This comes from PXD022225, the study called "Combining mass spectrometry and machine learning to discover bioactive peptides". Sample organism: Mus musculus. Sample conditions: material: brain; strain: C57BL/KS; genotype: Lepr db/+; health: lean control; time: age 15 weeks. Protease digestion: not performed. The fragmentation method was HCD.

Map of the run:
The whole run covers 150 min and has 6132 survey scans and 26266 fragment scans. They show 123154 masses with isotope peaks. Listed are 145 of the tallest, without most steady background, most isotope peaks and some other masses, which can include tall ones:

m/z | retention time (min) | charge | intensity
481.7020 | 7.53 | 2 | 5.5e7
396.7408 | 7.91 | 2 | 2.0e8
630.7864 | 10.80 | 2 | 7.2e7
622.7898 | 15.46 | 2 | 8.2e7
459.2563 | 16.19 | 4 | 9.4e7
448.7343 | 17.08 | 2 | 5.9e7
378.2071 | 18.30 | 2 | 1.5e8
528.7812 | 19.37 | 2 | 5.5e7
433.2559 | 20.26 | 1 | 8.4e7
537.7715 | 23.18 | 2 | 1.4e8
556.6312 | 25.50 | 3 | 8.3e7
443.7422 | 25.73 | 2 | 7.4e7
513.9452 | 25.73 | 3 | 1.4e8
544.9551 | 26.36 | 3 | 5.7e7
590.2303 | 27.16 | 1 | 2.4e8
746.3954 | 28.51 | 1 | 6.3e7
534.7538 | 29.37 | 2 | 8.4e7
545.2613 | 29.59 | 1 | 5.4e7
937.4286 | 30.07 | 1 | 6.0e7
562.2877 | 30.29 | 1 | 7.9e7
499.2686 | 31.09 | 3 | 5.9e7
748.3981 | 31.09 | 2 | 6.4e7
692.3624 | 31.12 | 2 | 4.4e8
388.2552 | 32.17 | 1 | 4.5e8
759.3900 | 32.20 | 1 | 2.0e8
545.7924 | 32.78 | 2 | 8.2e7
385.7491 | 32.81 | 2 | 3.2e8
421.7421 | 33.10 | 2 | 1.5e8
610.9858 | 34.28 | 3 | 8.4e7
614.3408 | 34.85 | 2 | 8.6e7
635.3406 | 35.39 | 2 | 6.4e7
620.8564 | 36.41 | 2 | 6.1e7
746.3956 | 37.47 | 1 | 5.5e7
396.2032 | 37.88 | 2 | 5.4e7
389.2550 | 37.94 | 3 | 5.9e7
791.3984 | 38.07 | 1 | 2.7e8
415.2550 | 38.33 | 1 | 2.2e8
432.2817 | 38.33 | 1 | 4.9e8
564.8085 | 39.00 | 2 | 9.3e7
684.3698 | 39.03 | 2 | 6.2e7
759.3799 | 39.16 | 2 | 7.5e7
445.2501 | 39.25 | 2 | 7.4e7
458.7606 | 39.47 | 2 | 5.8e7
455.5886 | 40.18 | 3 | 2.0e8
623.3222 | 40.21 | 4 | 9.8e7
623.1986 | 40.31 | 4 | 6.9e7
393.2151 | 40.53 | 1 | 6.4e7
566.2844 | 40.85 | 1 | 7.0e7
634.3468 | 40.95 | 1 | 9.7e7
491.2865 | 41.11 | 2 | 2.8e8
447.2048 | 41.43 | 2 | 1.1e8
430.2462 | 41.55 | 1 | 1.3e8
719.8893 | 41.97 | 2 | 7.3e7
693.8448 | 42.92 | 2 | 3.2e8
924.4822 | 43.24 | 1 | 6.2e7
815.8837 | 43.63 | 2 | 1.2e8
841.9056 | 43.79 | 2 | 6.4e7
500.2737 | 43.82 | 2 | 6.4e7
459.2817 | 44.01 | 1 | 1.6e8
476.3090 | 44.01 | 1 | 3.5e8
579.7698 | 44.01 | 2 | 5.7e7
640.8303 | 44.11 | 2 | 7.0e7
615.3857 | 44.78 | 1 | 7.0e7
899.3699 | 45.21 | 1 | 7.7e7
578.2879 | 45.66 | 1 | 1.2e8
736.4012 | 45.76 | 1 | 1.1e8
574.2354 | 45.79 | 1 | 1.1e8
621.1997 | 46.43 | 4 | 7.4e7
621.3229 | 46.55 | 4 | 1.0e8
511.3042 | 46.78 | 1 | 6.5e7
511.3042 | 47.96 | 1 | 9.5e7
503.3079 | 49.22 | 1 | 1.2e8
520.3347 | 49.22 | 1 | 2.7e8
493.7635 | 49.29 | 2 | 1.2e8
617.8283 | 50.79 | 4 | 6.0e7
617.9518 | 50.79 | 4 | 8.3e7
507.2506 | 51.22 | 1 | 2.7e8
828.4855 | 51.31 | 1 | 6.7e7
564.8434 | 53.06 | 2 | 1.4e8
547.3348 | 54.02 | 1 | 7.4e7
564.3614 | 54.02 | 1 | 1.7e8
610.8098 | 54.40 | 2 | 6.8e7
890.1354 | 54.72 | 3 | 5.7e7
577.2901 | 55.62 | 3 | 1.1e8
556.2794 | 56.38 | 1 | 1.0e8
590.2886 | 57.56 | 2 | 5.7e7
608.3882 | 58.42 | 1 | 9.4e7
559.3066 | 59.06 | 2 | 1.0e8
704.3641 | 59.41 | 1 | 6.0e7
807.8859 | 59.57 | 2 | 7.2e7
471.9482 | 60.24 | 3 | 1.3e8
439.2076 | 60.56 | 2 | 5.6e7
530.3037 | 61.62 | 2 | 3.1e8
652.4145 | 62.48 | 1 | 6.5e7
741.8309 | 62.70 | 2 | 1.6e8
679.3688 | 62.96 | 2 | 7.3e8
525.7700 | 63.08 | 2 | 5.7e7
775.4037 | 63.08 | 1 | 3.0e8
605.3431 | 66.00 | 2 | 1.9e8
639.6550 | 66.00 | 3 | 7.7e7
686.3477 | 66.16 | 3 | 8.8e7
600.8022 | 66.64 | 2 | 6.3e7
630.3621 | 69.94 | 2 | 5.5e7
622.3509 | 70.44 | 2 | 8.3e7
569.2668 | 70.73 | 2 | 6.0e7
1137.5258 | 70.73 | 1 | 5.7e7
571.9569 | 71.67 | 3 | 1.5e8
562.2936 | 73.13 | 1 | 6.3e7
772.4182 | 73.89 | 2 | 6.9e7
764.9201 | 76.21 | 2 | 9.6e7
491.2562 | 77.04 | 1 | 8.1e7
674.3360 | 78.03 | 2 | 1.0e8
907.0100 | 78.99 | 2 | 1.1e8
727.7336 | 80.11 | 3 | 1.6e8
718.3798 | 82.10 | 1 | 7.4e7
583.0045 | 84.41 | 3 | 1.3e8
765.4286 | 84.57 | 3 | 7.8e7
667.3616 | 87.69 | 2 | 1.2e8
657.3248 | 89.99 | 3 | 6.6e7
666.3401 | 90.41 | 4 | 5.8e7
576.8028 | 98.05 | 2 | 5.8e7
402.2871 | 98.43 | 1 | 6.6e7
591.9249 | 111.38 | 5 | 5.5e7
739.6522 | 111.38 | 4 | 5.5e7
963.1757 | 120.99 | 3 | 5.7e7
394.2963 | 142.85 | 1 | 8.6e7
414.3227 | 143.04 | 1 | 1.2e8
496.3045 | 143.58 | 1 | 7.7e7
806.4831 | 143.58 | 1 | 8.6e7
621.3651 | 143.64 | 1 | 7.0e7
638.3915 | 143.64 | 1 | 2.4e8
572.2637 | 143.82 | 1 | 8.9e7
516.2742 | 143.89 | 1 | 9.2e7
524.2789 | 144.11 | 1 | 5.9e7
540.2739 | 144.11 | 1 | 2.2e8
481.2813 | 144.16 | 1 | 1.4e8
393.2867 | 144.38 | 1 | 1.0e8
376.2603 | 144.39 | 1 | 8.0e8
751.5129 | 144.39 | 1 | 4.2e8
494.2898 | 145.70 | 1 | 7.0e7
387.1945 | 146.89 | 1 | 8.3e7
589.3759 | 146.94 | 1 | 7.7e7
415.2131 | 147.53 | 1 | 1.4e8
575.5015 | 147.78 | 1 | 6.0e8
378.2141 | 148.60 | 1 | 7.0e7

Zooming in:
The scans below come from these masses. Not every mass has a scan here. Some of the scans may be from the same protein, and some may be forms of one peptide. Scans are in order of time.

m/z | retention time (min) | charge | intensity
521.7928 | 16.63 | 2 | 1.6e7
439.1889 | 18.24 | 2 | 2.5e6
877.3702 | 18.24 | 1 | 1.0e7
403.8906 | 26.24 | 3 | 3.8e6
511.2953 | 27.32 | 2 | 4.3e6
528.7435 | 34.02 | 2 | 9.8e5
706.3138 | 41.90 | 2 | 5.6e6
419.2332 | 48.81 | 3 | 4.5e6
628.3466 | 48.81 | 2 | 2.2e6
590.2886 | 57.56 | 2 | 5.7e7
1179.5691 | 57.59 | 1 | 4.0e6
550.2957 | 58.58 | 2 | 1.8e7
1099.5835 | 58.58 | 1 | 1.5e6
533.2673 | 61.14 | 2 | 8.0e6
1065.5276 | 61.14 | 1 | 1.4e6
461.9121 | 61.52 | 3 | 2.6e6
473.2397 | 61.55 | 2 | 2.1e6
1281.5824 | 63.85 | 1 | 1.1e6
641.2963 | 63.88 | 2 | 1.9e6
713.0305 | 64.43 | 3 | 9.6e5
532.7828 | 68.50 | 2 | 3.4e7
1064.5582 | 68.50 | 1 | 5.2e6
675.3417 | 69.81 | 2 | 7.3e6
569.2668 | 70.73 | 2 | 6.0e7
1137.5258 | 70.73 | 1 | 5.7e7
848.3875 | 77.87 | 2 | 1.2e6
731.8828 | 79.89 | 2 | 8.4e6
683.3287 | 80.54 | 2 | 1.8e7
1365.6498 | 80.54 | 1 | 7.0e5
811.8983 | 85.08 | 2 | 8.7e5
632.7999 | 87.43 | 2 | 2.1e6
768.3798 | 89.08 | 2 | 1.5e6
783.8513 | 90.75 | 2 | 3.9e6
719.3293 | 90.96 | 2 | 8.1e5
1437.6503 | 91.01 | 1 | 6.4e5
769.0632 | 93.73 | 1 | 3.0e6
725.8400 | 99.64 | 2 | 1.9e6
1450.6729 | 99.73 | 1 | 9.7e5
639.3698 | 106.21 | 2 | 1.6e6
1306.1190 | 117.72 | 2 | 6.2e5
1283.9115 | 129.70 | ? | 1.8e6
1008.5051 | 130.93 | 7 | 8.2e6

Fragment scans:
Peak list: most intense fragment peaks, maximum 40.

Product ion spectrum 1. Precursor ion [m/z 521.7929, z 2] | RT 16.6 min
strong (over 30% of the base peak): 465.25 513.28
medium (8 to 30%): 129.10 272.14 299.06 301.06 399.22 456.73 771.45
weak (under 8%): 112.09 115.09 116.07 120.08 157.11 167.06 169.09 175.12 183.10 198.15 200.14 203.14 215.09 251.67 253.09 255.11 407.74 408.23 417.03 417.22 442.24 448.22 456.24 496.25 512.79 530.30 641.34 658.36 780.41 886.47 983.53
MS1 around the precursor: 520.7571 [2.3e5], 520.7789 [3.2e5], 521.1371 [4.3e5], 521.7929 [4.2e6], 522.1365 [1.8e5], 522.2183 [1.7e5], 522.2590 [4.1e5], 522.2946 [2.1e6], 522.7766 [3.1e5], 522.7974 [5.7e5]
Proposed peptides: {"RDGLAQRNL": 0.99}
From: Brevican core protein (Bcan, Q61361)
Peak assignments: y4 = 530.30; y7 = 771.45; y8 = 886.47; b2 = 272.14; b4 = 442.24; b5 = 513.28; b6 = 641.34; b7^2 = 399.22; b8^2 = 456.24; b2-17 = 255.11; b5-17 = 496.25; b7-17 = 780.41; precursor-18^2 = 512.79; imm. R-17 = 112.09

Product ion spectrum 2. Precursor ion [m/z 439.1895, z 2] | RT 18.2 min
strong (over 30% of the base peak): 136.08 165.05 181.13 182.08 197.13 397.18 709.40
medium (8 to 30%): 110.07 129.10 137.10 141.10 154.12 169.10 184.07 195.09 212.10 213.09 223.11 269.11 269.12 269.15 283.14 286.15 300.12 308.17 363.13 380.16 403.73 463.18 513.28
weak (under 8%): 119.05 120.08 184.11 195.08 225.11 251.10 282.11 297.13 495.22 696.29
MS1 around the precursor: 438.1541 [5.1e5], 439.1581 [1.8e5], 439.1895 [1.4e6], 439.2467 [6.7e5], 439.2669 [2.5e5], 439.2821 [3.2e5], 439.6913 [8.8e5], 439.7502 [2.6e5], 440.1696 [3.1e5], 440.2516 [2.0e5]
Proposed peptides: {"NPGQPDSY": 0.99}
From: Brevican core protein (Bcan, Q61361)
Peak assignments: y1 = 182.08; y2 = 269.11; b2 = 212.10; b3 = 269.12; b4 = 397.18; b7 = 696.29; y2-18 = 251.10; y4-18 = 463.18; b2-17 = 195.08; b4-17 = 380.16; a2 = 184.11; PDS-18 internal = 282.11; PGQ internal = 283.14; PDS internal = 300.12; PGQPD internal = 495.22; imm. Y = 136.08

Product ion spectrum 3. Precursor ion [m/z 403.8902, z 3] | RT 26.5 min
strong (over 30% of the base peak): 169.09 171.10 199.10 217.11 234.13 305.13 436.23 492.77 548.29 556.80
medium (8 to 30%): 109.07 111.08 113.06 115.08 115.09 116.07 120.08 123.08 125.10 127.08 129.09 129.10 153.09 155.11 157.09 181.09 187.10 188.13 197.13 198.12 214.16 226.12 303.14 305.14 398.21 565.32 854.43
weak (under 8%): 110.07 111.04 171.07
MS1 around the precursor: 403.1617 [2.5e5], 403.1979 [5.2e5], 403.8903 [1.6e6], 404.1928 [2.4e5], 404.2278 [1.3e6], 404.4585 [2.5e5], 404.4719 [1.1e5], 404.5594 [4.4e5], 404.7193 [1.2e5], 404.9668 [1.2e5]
Proposed peptides: {"PQISCVPRRPG": 0.90}
From: Brevican core protein (Bcan, Q61361)
Peak assignments: y8^2 = 436.23; y9^2 = 492.77; y10^2 = 556.80; b2 = 226.12; y5-17 = 565.32; y8-17 = 854.43; y10-17^2 = 548.29; a2 = 198.12; precursor-17^3 = 398.21

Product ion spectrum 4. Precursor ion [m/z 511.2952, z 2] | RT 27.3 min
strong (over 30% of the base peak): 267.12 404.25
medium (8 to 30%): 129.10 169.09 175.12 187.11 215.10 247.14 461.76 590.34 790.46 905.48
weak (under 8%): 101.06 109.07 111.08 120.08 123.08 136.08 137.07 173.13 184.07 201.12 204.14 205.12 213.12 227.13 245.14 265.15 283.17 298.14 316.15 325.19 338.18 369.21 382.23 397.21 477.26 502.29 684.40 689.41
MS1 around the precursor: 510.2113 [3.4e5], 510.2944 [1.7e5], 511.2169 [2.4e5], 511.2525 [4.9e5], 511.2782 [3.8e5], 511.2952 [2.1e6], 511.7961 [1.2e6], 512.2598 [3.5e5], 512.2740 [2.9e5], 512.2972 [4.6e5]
Proposed peptides: {"VDTVLRYR": 0.99}
From: Brevican core protein (Bcan, Q61361)
Peak assignments: y1 = 175.12; y2 = 338.18; y6^2 = 404.25; y7^2 = 461.76; b2 = 215.10; b3 = 316.15; b6 = 684.40; y3-17 = 477.26; y4-17 = 590.34; y5-17 = 689.41; y6-17 = 790.46; y7-17 = 905.48; b3-18 = 298.14; b4-18 = 397.21; a2 = 187.11; precursor-18^2 = 502.29; TV-28 internal = 173.13; TV internal = 201.12; imm. Y = 136.08

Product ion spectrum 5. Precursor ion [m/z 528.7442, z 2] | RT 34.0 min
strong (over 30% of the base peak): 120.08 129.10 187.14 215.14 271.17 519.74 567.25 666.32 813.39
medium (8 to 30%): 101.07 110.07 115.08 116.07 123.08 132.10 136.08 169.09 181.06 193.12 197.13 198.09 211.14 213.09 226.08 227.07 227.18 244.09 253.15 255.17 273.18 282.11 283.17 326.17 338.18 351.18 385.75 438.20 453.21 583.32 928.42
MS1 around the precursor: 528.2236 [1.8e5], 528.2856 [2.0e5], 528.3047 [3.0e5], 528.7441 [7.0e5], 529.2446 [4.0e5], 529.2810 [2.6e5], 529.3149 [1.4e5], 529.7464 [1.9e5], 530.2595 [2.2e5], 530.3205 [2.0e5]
Proposed peptides: {"QDFVNDRY": 0.99}
From: Brevican core protein (Bcan, Q61361)
Peak assignments: y2 = 338.18; y3 = 453.21; y4 = 567.25; y5 = 666.32; y6 = 813.39; y7 = 928.42; b2 = 244.09; b7^2 = 438.20; b2-18 = 226.08; b2-17 = 227.07; a1 = 101.07; precursor-18^2 = 519.74; imm. F = 120.08; imm. Y = 136.08

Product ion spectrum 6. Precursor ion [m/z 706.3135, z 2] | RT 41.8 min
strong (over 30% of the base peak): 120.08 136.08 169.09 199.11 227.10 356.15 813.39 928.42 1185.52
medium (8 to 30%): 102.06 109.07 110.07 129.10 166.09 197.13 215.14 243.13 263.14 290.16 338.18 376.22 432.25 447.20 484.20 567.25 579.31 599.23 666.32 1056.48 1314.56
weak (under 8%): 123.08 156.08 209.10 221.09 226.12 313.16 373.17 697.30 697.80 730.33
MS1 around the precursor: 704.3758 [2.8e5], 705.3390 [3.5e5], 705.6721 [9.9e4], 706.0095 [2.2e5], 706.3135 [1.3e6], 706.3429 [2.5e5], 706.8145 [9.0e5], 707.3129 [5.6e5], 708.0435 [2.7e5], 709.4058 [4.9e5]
Compared with scan 5, this peptide measures about 355.14 Da heavier. The peaks in common include scan 5's y2, y4, y5, y6 and y7. Shifted by that mass: scan 5's b2 to 599.23 (b5 here).
Proposed peptides: {"PEEQDFVNDRY": 0.99}
From: Brevican core protein (Bcan, Q61361)
Peak assignments: y2 = 338.18; y4 = 567.25; y5 = 666.32; y6 = 813.39; y7 = 928.42; y8 = 1056.48; y9 = 1185.52; y10 = 1314.56; b2 = 227.10; b3 = 356.15; b4 = 484.20; b5 = 599.23; a2 = 199.11; precursor-18^2 = 697.30; precursor-17^2 = 697.80; imm. E = 102.06; imm. F = 120.08; imm. Y = 136.08

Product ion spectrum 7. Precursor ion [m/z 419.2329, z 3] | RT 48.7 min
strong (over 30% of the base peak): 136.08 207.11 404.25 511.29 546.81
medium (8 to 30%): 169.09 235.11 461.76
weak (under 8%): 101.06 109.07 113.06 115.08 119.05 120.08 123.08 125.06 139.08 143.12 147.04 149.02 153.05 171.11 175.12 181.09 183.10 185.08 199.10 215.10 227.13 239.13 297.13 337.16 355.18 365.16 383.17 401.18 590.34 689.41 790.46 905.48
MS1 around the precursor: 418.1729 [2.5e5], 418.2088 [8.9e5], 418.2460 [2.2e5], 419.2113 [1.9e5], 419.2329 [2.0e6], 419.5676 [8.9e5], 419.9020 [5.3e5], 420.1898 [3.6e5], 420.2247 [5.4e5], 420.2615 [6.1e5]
Compared with scan 4, the neutral mass is about 234.10 Da heavier. Recurring here: scan 4's y1, y6^2 and y7^2.
Proposed peptides: {"YAVDTVLRYR": 0.99}
From: Brevican core protein (Bcan, Q61361)
Peak assignments: y1 = 175.12; y6^2 = 404.25; y7^2 = 461.76; y8^2 = 511.29; y9^2 = 546.81; b2 = 235.11; y4-17 = 590.34; y5-17 = 689.41; y6-17 = 790.46; y7-17 = 905.48; a2 = 207.11; AV-28 internal = 143.12; AV internal = 171.11; VD internal = 215.10; imm. Y = 136.08

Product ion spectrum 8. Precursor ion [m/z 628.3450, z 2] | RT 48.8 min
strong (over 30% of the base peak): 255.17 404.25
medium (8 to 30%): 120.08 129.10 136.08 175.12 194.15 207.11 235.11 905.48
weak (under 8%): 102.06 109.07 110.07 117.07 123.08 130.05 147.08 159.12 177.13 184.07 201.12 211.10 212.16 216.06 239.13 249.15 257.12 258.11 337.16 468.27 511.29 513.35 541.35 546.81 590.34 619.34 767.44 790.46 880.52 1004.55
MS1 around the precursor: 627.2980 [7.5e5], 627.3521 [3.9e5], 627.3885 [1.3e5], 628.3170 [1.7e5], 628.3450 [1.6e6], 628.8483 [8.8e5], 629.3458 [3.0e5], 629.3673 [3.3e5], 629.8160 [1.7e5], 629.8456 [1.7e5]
The same neutral mass as scan 7, in a different charge state and at about the same time. Recurring here: scan 7's b2, y1, y6^2, y8^2 and y9^2.
Proposed peptides: {"YAVDTVLRYR": 0.90}
From: Brevican core protein (Bcan, Q61361)
Peak assignments: y1 = 175.12; y6^2 = 404.25; y8^2 = 511.29; y9^2 = 546.81; b2 = 235.11; y4-17 = 590.34; y6-17 = 790.46; y7-17 = 905.48; y8-17 = 1004.55; a2 = 207.11; precursor-18^2 = 619.34; imm. Y = 136.08

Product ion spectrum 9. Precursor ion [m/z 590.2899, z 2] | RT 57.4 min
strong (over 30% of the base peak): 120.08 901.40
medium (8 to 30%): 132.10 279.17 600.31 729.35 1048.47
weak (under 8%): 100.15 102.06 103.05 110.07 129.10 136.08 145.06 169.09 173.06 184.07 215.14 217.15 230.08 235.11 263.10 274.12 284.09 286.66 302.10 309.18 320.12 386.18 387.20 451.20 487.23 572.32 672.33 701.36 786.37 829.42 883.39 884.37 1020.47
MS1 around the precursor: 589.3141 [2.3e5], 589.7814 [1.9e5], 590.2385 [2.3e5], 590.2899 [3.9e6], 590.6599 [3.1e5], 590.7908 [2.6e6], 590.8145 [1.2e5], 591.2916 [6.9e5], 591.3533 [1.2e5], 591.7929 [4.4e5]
Proposed peptides: {"NDRTIEGDFL": 0.99}
From: Brevican core protein (Bcan, Q61361)
Peak assignments: y1 = 132.10; y2 = 279.17; b2 = 230.08; b3 = 386.18; b4 = 487.23; b5 = 600.31; b6 = 729.35; b7 = 786.37; b8 = 901.40; b8^2 = 451.20; b9 = 1048.47; b8-18 = 883.39; b8-17 = 884.37; a5 = 572.32; a6 = 701.36; a9 = 1020.47; GD-28 internal = 145.06; GD internal = 173.06; TI internal = 215.14; DF-28 internal = 235.11; DF internal = 263.10; EGD-18 internal = 284.09; EGD internal = 302.10; GDF internal = 320.12; imm. E = 102.06; imm. F = 120.08

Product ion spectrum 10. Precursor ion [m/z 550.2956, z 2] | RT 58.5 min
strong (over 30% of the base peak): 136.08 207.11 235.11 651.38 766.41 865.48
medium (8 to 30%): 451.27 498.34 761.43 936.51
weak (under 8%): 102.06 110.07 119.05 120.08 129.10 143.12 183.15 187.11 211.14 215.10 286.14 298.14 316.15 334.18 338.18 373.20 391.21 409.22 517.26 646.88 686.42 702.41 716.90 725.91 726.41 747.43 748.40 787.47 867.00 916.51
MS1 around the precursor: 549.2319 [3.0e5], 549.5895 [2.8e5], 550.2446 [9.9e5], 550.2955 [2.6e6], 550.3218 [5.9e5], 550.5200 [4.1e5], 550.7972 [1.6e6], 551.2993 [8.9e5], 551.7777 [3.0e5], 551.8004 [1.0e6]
Proposed peptides: {"YAVDTVLRY": 0.99}
From: Brevican core protein (Bcan, Q61361)
Peak assignments: y2 = 338.18; y3 = 451.27; y5 = 651.38; y6 = 766.41; y7 = 865.48; y8 = 936.51; b2 = 235.11; b3 = 334.18; y6-18 = 748.40; a2 = 207.11; VD-28 internal = 187.11; VD internal = 215.10; AVD internal = 286.14; VDT-18 internal = 298.14; VDT internal = 316.15; imm. Y = 136.08

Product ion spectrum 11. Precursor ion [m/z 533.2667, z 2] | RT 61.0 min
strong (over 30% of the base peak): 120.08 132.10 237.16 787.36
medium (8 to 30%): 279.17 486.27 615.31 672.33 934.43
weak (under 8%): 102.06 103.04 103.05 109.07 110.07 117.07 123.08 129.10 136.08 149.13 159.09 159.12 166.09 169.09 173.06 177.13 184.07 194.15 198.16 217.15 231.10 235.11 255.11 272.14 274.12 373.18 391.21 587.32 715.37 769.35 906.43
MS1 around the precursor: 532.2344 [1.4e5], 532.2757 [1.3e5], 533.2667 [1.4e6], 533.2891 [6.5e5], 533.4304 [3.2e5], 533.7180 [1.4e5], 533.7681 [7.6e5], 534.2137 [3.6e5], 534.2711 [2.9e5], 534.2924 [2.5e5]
Against scan 9, this peptide measures about 114.05 Da lighter. Recurring here: scan 9's y1 and y2. Shifted by that mass: scan 9's b3 to 272.14 (b2 here), b4 to 373.18 (b3 here), b5 to 486.27 (b4 here), b6 to 615.31 (b5 here), b7 to 672.33 (b6 here).
Proposed peptides: {"DRTIEGDFL": 0.99}
From: Brevican core protein (Bcan, Q61361)
Peak assignments: y1 = 132.10; y2 = 279.17; b2 = 272.14; b3 = 373.18; b4 = 486.27; b5 = 615.31; b6 = 672.33; b7 = 787.36; b8 = 934.43; b2-17 = 255.11; b7-18 = 769.35; a5 = 587.32; a8 = 906.43; GD internal = 173.06; imm. E = 102.06; imm. F = 120.08

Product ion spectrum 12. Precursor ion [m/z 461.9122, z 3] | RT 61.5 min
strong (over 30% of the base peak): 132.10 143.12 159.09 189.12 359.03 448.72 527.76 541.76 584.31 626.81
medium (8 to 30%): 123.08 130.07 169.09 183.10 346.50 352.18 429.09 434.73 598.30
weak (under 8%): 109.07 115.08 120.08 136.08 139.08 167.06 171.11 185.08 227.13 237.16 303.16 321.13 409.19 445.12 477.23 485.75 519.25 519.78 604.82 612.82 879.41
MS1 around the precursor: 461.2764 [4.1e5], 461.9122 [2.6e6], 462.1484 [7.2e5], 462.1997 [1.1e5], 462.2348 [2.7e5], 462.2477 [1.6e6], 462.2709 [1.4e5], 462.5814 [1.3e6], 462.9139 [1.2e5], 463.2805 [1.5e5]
Proposed peptides: {"RYREYQWIGL": 0.99}
From: Brevican core protein (Bcan, Q61361)
Peak assignments: y1 = 132.10; y2 = 189.12; b4^2 = 303.16; b6^2 = 448.72; b7^2 = 541.76; b8^2 = 598.30; b9^2 = 626.81; y2-18 = 171.11; b6-17 = 879.41; imm. Y = 136.08; imm. W = 159.09

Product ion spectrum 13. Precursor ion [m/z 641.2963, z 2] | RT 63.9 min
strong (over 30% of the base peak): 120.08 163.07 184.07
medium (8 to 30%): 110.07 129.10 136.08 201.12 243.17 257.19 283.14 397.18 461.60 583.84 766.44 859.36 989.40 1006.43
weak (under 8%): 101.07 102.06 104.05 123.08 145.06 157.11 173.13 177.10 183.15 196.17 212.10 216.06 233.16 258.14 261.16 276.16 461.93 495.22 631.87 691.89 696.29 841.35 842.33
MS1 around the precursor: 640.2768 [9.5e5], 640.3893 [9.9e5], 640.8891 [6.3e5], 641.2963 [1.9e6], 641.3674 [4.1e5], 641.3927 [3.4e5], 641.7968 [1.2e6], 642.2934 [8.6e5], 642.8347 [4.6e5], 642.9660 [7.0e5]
Relative to scan 2, this peptide measures about 404.21 Da heavier. The peaks in common include that scan's b2, b4 and b7.
Proposed peptides: {"NPGQPDSYFLSG": 0.99}
From: Brevican core protein (Bcan, Q61361)
Peak assignments: y2 = 163.07; y3 = 276.16; b2 = 212.10; b4 = 397.18; b7 = 696.29; b8 = 859.36; b9 = 1006.43; y2-18 = 145.06; y3-18 = 258.14; b8-18 = 841.35; b8-17 = 842.33; b9-17 = 989.40; LS-28 internal = 173.13; LS internal = 201.12; FL-28 internal = 233.16; FL internal = 261.16; PGQ internal = 283.14; PGQPD internal = 495.22; imm. Q = 101.07; imm. F = 120.08; imm. Y = 136.08

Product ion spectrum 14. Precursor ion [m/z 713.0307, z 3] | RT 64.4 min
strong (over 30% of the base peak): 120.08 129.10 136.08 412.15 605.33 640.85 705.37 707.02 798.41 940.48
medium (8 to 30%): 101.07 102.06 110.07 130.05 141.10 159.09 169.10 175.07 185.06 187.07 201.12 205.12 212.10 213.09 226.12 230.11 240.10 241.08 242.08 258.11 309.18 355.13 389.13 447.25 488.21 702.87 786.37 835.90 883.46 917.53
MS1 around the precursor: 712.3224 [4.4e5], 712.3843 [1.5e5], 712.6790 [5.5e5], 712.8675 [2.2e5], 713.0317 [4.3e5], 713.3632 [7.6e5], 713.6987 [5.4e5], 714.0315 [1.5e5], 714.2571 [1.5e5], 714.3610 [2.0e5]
Proposed peptides: {"QENGLWEAPQISCVPRRPG": 0.90}
From: Brevican core protein (Bcan, Q61361)
Peak assignments: y11^2 = 605.33; y12^2 = 640.85; y13^2 = 705.37; y14^2 = 798.41; y16^2 = 883.46; y17^2 = 940.48; b2 = 258.11; b2-18 = 240.10; b2-17 = 241.08; b3-17 = 355.13; b4-17 = 412.15; a1 = 101.07; a2 = 230.11; precursor-18^3 = 707.02; AP-28 internal = 141.10; AP internal = 169.10; IS internal = 201.12; PQ internal = 226.12; imm. E = 102.06; imm. W = 159.09

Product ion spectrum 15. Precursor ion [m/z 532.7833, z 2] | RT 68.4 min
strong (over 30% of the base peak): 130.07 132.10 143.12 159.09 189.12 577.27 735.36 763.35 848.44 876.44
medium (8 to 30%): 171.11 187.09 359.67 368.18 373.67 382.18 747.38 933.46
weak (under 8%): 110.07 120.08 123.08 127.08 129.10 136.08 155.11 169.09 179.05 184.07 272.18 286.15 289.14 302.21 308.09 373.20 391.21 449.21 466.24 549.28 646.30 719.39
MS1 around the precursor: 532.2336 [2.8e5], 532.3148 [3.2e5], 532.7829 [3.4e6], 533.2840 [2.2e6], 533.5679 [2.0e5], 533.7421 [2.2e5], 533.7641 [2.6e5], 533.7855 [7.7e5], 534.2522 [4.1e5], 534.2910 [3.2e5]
Relative to scan 12, the neutral mass is about 319.16 Da lighter. Recurring here: that scan's y1 and y2. Shifted by that mass, divided by the ion's charge: scan 12's b6^2 to 289.14 (b4^2 here), b7^2 to 382.18 (b5^2 here).
Proposed peptides: {"REYQWIGL": 0.99}
From: Brevican core protein (Bcan, Q61361)
Peak assignments: y1 = 132.10; y2 = 189.12; y3 = 302.21; b2 = 286.15; b3 = 449.21; b4 = 577.27; b4^2 = 289.14; b5 = 763.35; b5^2 = 382.18; b6 = 876.44; b7 = 933.46; y2-18 = 171.11; b5-17^2 = 373.67; a4 = 549.28; a5 = 735.36; a6 = 848.44; imm. Y = 136.08; imm. W = 159.09

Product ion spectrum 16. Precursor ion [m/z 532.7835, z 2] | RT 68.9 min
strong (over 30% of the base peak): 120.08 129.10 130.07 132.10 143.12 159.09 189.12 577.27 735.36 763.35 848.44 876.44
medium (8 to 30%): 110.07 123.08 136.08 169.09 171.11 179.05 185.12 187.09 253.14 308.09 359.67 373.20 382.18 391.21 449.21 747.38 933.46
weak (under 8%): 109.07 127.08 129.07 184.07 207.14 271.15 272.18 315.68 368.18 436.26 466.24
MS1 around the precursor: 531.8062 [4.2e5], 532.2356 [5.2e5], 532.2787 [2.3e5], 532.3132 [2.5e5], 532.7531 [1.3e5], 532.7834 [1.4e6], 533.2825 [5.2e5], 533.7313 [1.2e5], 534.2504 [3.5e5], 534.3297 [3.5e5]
The same precursor as scan 15. Shared peaks include that scan's b3, b4, b5, b5^2, b6, b7, y1 and y2.
Proposed peptides: {"REYQWIGL": 0.99}
From: Brevican core protein (Bcan, Q61361)
Peak assignments: y1 = 132.10; y2 = 189.12; b3 = 449.21; b4 = 577.27; b5 = 763.35; b5^2 = 382.18; b6 = 876.44; b7 = 933.46; y2-18 = 171.11; a5 = 735.36; a6 = 848.44; imm. Y = 136.08; imm. W = 159.09

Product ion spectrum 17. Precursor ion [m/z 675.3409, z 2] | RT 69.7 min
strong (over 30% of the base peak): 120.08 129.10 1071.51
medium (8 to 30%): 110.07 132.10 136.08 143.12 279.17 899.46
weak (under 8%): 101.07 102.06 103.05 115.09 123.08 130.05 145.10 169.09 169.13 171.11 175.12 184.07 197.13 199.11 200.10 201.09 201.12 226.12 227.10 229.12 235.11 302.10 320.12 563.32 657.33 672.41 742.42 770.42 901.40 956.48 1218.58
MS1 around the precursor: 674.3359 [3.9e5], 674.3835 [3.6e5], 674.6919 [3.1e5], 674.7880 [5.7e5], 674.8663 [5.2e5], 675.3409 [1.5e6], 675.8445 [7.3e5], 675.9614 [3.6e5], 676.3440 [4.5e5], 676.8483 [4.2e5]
Against scan 9, this peptide measures about 170.10 Da heavier. Recurring here: scan 9's y1 and y2. Moved by the same mass: that scan's b4 to 657.33 (b6 here), b5 to 770.42 (b7 here), b6 to 899.46 (b8 here), b7 to 956.48 (b9 here), b8 to 1071.51 (b10 here).
Proposed peptides: {"GLNDRTIEGDFL": 0.99}
From: Brevican core protein (Bcan, Q61361)
Peak assignments: y1 = 132.10; y2 = 279.17; b2 = 171.11; b6 = 657.33; b7 = 770.42; b8 = 899.46; b9 = 956.48; b10 = 1071.51; b11 = 1218.58; a2 = 143.12; a7 = 742.42; EGD internal = 302.10; GDF internal = 320.12; imm. E = 102.06; imm. F = 120.08

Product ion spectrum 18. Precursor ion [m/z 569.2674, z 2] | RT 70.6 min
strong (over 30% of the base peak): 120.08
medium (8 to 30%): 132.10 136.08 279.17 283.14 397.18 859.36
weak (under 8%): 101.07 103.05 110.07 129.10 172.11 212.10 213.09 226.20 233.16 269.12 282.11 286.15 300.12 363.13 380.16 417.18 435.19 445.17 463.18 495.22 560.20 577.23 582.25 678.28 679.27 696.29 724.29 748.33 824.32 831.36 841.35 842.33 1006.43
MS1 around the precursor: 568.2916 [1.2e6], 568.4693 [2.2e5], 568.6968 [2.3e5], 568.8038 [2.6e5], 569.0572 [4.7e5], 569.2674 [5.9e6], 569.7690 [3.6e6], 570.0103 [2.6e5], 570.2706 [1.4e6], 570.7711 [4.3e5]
Relative to scan 13, the neutral mass is about 144.06 Da lighter. Recurring here: scan 13's b2, b4, b7, b8 and b9. Moved by the same mass: that scan's y3 to 132.10 (y1 here).
Proposed peptides: {"NPGQPDSYFL": 0.99}
From: Brevican core protein (Bcan, Q61361)
Peak assignments: y1 = 132.10; y2 = 279.17; b2 = 212.10; b3 = 269.12; b4 = 397.18; b7 = 696.29; b8 = 859.36; b9 = 1006.43; b4-17 = 380.16; b7-18 = 678.28; b7-17 = 679.27; b8-18 = 841.35; b8-17 = 842.33; a8 = 831.36; PD internal = 213.09; PDS-18 internal = 282.11; PGQ internal = 283.14; PDS internal = 300.12; PDSY internal = 463.18; PGQPD internal = 495.22; PGQPDS internal = 582.25; imm. Q = 101.07; imm. F = 120.08; imm. Y = 136.08

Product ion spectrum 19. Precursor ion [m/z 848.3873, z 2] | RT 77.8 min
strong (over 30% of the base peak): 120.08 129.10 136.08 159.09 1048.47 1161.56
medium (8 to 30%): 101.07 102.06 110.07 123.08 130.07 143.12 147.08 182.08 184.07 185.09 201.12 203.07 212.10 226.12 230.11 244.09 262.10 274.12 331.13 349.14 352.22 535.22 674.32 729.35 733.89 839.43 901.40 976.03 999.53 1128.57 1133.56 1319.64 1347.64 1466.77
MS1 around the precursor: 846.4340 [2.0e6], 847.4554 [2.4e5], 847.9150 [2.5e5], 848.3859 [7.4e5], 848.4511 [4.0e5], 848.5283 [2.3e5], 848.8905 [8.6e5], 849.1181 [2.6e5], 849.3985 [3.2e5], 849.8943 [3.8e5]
Compared with scan 9, this peptide measures about 516.19 Da heavier. Recurring here: that scan's b6, b8 and b9.
Proposed peptides: {"NDRTIEGDFLWSDGA": 0.99}
From: Brevican core protein (Bcan, Q61361)
Peak assignments: y2 = 147.08; y3 = 262.10; y4 = 349.14; y5 = 535.22; b6 = 729.35; b8 = 901.40; b9 = 1048.47; b10 = 1161.56; b11 = 1347.64; b11^2 = 674.32; y3-18 = 244.09; y4-18 = 331.13; a10 = 1133.56; a11 = 1319.64; SD internal = 203.07; WS internal = 274.12; imm. E = 102.06; imm. F = 120.08; imm. W = 159.09

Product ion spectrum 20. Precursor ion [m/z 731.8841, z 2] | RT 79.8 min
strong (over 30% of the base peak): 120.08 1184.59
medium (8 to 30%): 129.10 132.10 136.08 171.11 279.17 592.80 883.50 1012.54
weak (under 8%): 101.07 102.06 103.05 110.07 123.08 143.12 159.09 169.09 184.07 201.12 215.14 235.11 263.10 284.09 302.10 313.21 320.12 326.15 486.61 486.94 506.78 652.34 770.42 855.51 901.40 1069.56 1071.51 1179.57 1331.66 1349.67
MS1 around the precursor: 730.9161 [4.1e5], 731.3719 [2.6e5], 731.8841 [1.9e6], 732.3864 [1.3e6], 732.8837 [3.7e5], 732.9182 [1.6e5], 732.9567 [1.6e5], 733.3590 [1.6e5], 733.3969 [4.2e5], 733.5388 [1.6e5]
Relative to scan 17, this peptide measures about 113.09 Da heavier. Recurring here: that scan's y1 and y2. Shifted by that mass: scan 17's b6 to 770.42 (b7 here), b7 to 883.50 (b8 here), b8 to 1012.54 (b9 here), b9 to 1069.56 (b10 here), b10 to 1184.59 (b11 here).
Proposed peptides: {"IGLNDRTIEGDFL": 0.99}
From: Brevican core protein (Bcan, Q61361)
Peak assignments: y1 = 132.10; y2 = 279.17; y10 = 1179.57; y12 = 1349.67; b2 = 171.11; b7 = 770.42; b8 = 883.50; b9 = 1012.54; b9^2 = 506.78; b10 = 1069.56; b11 = 1184.59; b11^2 = 592.80; b12 = 1331.66; b6-17 = 652.34; a2 = 143.12; a8 = 855.51; TI internal = 215.14; DF-28 internal = 235.11; DF internal = 263.10; EGD-18 internal = 284.09; EGD internal = 302.10; GDF internal = 320.12; imm. E = 102.06; imm. F = 120.08

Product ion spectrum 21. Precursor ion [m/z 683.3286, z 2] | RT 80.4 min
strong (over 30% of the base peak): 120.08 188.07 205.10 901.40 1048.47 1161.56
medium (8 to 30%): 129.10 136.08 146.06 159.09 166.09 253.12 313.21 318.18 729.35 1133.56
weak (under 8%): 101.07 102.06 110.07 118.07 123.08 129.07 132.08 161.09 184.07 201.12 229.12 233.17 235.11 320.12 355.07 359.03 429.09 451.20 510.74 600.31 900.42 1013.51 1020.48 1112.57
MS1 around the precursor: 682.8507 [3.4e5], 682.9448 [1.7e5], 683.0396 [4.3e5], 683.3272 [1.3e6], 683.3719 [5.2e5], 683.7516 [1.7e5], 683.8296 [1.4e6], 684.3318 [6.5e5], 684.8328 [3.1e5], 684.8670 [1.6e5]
Compared with scan 9, the neutral mass is about 186.08 Da heavier. The peaks in common include scan 9's b5, b6, b8, b8^2 and b9. Moved by the same mass: scan 9's y1 to 318.18 (y2 here).
Proposed peptides: {"NDRTIEGDFLW": 0.99}
From: Brevican core protein (Bcan, Q61361)
Peak assignments: y1 = 205.10; y2 = 318.18; b5 = 600.31; b6 = 729.35; b8 = 901.40; b8^2 = 451.20; b9 = 1048.47; b10 = 1161.56; a9 = 1020.48; a10 = 1133.56; GDF internal = 320.12; imm. E = 102.06; imm. F = 120.08; imm. W = 159.09

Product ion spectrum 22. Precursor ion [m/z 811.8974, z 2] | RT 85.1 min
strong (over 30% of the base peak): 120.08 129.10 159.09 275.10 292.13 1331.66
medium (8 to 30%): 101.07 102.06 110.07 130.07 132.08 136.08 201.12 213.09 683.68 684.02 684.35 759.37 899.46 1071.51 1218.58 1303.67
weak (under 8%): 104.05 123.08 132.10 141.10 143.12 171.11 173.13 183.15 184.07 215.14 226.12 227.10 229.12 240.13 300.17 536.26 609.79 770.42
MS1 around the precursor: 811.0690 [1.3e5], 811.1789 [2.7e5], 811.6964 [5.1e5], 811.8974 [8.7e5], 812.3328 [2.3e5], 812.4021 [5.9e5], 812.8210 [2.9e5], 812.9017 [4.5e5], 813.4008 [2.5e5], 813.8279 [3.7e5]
Compared with scan 17, this peptide measures about 273.11 Da heavier. Shared peaks include scan 17's b2, b7, b8, b10 and b11.
Proposed peptides: {"GLNDRTIEGDFLWS": 0.99}
From: Brevican core protein (Bcan, Q61361)
Peak assignments: y2 = 292.13; b2 = 171.11; b7 = 770.42; b8 = 899.46; b10 = 1071.51; b10^2 = 536.26; b11 = 1218.58; b11^2 = 609.79; b12 = 1331.66; b13^2 = 759.37; a2 = 143.12; a12 = 1303.67; TI internal = 215.14; LW internal = 300.17; imm. E = 102.06; imm. F = 120.08; imm. W = 159.09

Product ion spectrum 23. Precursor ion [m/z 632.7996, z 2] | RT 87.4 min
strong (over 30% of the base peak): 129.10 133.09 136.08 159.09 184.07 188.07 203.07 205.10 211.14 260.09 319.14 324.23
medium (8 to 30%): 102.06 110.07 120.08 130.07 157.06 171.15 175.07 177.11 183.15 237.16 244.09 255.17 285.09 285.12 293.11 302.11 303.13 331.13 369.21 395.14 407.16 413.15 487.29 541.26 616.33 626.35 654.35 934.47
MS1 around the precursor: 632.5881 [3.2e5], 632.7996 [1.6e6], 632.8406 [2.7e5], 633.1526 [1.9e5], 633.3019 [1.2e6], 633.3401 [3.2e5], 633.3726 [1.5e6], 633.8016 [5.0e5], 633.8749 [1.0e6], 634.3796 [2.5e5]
Proposed peptides: {"SDGAPLLYENW": 0.99}
From: Brevican core protein (Bcan, Q61361)
Peak assignments: y1 = 205.10; y2 = 319.14; y7 = 934.47; b2 = 203.07; b3 = 260.09; b4 = 331.13; b6 = 541.26; b7 = 654.35; y2-17 = 302.11; a2 = 175.07; a4 = 303.13; a7 = 626.35; PL-28 internal = 183.15; PL internal = 211.14; EN internal = 244.09; YE internal = 293.11; PLL internal = 324.23; YEN internal = 407.16; PLLY internal = 487.29; PLLYE internal = 616.33; imm. E = 102.06; imm. Y = 136.08; imm. W = 159.09

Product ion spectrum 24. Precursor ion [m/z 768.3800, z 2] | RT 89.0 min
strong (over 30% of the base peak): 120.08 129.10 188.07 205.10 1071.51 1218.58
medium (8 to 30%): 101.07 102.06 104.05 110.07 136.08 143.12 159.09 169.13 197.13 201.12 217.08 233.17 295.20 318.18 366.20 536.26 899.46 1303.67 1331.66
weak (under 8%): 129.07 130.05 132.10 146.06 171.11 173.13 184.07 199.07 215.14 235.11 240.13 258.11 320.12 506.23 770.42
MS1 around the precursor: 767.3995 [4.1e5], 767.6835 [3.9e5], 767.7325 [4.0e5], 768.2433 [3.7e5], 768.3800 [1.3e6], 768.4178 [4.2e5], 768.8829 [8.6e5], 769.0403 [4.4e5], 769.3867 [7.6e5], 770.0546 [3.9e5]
Compared with scan 22, this peptide measures about 87.03 Da lighter. Recurring here: scan 22's b2, b7, b8, b10, b10^2, b11 and b12. Moved by the same mass: scan 22's y2 to 205.10 (y1 here).
Proposed peptides: {"GLNDRTIEGDFLW": 0.99}
From: Brevican core protein (Bcan, Q61361)
Peak assignments: y1 = 205.10; y2 = 318.18; b2 = 171.11; b7 = 770.42; b8 = 899.46; b10 = 1071.51; b10^2 = 536.26; b11 = 1218.58; b12 = 1331.66; a2 = 143.12; a12 = 1303.67; TI-18 internal = 197.13; TI internal = 215.14; GDF internal = 320.12; imm. E = 102.06; imm. F = 120.08; imm. W = 159.09

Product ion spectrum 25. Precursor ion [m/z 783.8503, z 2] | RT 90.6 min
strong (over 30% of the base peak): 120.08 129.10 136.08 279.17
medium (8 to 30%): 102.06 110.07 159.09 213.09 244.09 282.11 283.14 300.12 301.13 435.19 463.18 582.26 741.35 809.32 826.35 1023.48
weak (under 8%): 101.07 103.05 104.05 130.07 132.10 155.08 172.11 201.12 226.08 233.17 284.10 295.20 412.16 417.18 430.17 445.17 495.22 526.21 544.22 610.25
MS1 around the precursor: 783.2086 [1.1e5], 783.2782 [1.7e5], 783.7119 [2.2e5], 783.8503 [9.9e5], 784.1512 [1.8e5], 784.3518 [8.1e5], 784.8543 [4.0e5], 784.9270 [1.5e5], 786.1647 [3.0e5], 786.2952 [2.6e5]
Relative to scan 18, this peptide measures about 429.17 Da heavier. The peaks in common include scan 18's y1 and y2. Shifted by that mass: that scan's b4 to 826.35 (b7 here).
Proposed peptides: {"ENWNPGQPDSYFL": 0.99}
From: Brevican core protein (Bcan, Q61361)
Peak assignments: y1 = 132.10; y2 = 279.17; y6 = 741.35; y9 = 1023.48; b2 = 244.09; b3 = 430.17; b4 = 544.22; b7 = 826.35; b2-18 = 226.08; b3-18 = 412.16; b4-18 = 526.21; b7-17 = 809.32; a1 = 102.06; PG internal = 155.08; PD internal = 213.09; PDS-18 internal = 282.11; PGQ internal = 283.14; PDS internal = 300.12; NW internal = 301.13; PDSY internal = 463.18; PGQPD internal = 495.22; PGQPDS internal = 582.26; PDSYF internal = 610.25; imm. Q = 101.07; imm. F = 120.08; imm. Y = 136.08; imm. W = 159.09

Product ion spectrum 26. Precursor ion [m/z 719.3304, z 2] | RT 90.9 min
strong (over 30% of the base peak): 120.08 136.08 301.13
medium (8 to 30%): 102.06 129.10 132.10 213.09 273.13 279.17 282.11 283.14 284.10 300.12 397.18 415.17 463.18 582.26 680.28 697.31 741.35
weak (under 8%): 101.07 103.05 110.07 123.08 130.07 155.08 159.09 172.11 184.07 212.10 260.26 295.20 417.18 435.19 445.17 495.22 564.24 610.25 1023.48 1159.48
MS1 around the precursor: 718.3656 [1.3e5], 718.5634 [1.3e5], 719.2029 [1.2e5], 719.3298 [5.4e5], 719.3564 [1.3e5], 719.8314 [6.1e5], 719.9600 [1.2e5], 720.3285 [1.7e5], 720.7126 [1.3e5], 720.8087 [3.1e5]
Relative to scan 25, the neutral mass is about 129.04 Da lighter. Recurring here: scan 25's y1, y2, y6 and y9. Moved by the same mass: scan 25's b3 to 301.13 (b2 here), b4 to 415.17 (b3 here), b7 to 697.31 (b6 here).
Proposed peptides: {"NWNPGQPDSYFL": 0.90}
From: Brevican core protein (Bcan, Q61361)
Peak assignments: y1 = 132.10; y2 = 279.17; y6 = 741.35; y9 = 1023.48; b2 = 301.13; b3 = 415.17; b6 = 697.31; b10 = 1159.48; b2-17 = 284.10; b6-17 = 680.28; a2 = 273.13; PG internal = 155.08; NP internal = 212.10; PD internal = 213.09; PDS-18 internal = 282.11; PGQ internal = 283.14; PDS internal = 300.12; NPGQ internal = 397.18; PDSY internal = 463.18; PGQPD internal = 495.22; PGQPDS internal = 582.26; PDSYF internal = 610.25; imm. Q = 101.07; imm. F = 120.08; imm. Y = 136.08; imm. W = 159.09

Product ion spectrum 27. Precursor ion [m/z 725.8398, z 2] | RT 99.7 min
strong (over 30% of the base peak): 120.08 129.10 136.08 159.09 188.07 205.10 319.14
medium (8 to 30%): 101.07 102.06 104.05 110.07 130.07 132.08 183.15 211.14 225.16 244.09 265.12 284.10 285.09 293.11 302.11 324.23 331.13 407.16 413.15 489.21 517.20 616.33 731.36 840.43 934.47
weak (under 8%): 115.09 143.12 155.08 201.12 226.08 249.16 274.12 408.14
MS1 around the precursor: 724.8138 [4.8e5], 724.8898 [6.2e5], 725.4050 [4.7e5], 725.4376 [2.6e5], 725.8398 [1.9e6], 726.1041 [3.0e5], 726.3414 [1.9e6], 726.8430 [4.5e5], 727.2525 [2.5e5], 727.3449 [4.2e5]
Against scan 23, the neutral mass is about 186.08 Da heavier. Shared peaks include scan 23's y1, y2 and y7. Moved by the same mass: scan 23's b4 to 517.20 (b5 here), b7 to 840.43 (b8 here).
Proposed peptides: {"WSDGAPLLYENW": 0.90}
From: Brevican core protein (Bcan, Q61361)
Peak assignments: y1 = 205.10; y2 = 319.14; y7 = 934.47; b2 = 274.12; b5 = 517.20; b8 = 840.43; y2-17 = 302.11; a5 = 489.21; DGA internal = 244.09; PLL internal = 324.23; SDGA internal = 331.13; YEN internal = 407.16; PLLYE internal = 616.33; imm. E = 102.06; imm. Y = 136.08; imm. W = 159.09

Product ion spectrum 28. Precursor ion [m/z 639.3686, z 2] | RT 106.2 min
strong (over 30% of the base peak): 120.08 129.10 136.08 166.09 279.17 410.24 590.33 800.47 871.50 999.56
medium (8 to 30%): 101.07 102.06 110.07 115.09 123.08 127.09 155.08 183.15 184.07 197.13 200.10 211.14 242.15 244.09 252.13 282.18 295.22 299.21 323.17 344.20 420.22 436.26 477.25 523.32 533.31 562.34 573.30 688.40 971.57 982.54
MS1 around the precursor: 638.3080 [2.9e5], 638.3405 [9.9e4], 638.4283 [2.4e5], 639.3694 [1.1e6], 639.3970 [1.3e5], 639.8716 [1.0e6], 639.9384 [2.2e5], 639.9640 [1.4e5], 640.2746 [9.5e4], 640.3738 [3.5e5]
Proposed peptides: {"GPPPQLPLAQIF": 0.99}
From: Brevican core protein (Bcan, Q61361)
Peak assignments: y1 = 166.09; y2 = 279.17; y6 = 688.40; b2 = 155.08; b3 = 252.13; b5 = 477.25; b6 = 590.33; b8 = 800.47; b9 = 871.50; b10 = 999.56; b6-17 = 573.30; b10-17 = 982.54; a2 = 127.09; a6 = 562.34; a10 = 971.57; LP-28 internal = 183.15; AQ internal = 200.10; LP internal = 211.14; QL internal = 242.15; PLA internal = 282.18; PPQ internal = 323.17; PLAQ internal = 410.24; PPPQ internal = 420.22; PPQL internal = 436.26; PLAQI internal = 523.32; PPPQL internal = 533.31; imm. Q = 101.07; imm. F = 120.08

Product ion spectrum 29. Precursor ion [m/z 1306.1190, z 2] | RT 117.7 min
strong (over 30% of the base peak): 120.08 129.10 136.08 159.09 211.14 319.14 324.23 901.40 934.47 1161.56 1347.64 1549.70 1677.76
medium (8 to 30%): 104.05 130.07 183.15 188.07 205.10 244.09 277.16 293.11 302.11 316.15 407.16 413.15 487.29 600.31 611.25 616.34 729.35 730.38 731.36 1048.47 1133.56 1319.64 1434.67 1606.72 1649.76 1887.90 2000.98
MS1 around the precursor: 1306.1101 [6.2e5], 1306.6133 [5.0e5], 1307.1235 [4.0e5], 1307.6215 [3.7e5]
Compared with scan 19, this peptide measures about 915.46 Da heavier. The peaks in common include that scan's b6, b8, b9, b10 and b11.
Proposed peptides: {"NDRTIEGDFLWSDGAPLLYENW": 0.99}
From: Brevican core protein (Bcan, Q61361)
Peak assignments: y1 = 205.10; y2 = 319.14; y4 = 611.25; y7 = 934.47; b5 = 600.31; b6 = 729.35; b8 = 901.40; b9 = 1048.47; b10 = 1161.56; b11 = 1347.64; b12 = 1434.67; b13 = 1549.70; b14 = 1606.72; b15 = 1677.76; b17 = 1887.90; b18 = 2000.98; y2-17 = 302.11; a10 = 1133.56; a11 = 1319.64; a15 = 1649.76; PL-28 internal = 183.15; PL internal = 211.14; EN internal = 244.09; LY internal = 277.16; YE internal = 293.11; PLL internal = 324.23; YEN internal = 407.16; PLLY internal = 487.29; PLLYE internal = 616.34; PLLYEN internal = 730.38; imm. F = 120.08; imm. Y = 136.08; imm. W = 159.09

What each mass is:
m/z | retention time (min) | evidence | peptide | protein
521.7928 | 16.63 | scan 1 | RDGLAQRNL | Bcan
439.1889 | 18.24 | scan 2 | NPGQPDSY | Bcan
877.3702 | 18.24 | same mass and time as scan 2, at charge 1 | NPGQPDSY | Bcan
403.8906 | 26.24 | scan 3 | PQISCVPRRPG | Bcan
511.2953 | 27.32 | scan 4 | VDTVLRYR | Bcan
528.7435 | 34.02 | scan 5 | QDFVNDRY | Bcan
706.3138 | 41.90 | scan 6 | PEEQDFVNDRY | Bcan
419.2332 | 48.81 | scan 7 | YAVDTVLRYR | Bcan
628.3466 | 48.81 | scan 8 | YAVDTVLRYR | Bcan
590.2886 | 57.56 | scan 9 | NDRTIEGDFL | Bcan
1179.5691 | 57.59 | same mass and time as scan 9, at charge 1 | NDRTIEGDFL | Bcan
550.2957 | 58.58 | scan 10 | YAVDTVLRY | Bcan
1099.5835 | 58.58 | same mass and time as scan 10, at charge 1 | YAVDTVLRY | Bcan
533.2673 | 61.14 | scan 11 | DRTIEGDFL | Bcan
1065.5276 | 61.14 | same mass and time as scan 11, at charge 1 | DRTIEGDFL | Bcan
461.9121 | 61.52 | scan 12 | RYREYQWIGL | Bcan
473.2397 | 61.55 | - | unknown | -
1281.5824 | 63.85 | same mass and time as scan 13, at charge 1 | NPGQPDSYFLSG | Bcan
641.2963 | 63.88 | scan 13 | NPGQPDSYFLSG | Bcan
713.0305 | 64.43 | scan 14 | QENGLWEAPQISCVPRRPG | Bcan
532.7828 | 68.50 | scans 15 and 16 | REYQWIGL | Bcan
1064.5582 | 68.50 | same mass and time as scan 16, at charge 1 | REYQWIGL | Bcan
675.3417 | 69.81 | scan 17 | GLNDRTIEGDFL | Bcan
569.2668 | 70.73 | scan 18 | NPGQPDSYFL | Bcan
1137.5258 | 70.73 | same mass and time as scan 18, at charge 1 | NPGQPDSYFL | Bcan
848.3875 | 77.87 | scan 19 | NDRTIEGDFLWSDGA | Bcan
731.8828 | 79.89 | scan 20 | IGLNDRTIEGDFL | Bcan
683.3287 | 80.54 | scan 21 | NDRTIEGDFLW | Bcan
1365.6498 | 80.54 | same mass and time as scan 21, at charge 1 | NDRTIEGDFLW | Bcan
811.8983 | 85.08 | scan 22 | GLNDRTIEGDFLWS | Bcan
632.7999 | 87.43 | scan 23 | SDGAPLLYENW | Bcan
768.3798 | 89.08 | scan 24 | GLNDRTIEGDFLW | Bcan
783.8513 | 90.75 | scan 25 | ENWNPGQPDSYFL | Bcan
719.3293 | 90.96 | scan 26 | NWNPGQPDSYFL | Bcan
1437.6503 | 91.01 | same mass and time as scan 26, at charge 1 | NWNPGQPDSYFL | Bcan
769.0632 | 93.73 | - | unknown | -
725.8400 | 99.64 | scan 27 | WSDGAPLLYENW | Bcan
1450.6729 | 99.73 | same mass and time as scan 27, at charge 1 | WSDGAPLLYENW | Bcan
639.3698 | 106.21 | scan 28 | GPPPQLPLAQIF | Bcan
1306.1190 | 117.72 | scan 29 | NDRTIEGDFLWSDGAPLLYENW | Bcan
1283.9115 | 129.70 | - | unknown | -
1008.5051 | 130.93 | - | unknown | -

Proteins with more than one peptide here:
- Scans 1, 2, 3, 4, 5, 6, 7, 8, 9, 10, 11, 12, 13, 14, 15, 16, 17, 18, 19, 20, 21, 22, 23, 24, 25, 26, 27, 28 and 29: 27 peptides of Brevican core protein (Bcan, Q61361). These scans cover residues 705-757, 792-803, 810-819, 821-829 and 835-853 of its 883 residues.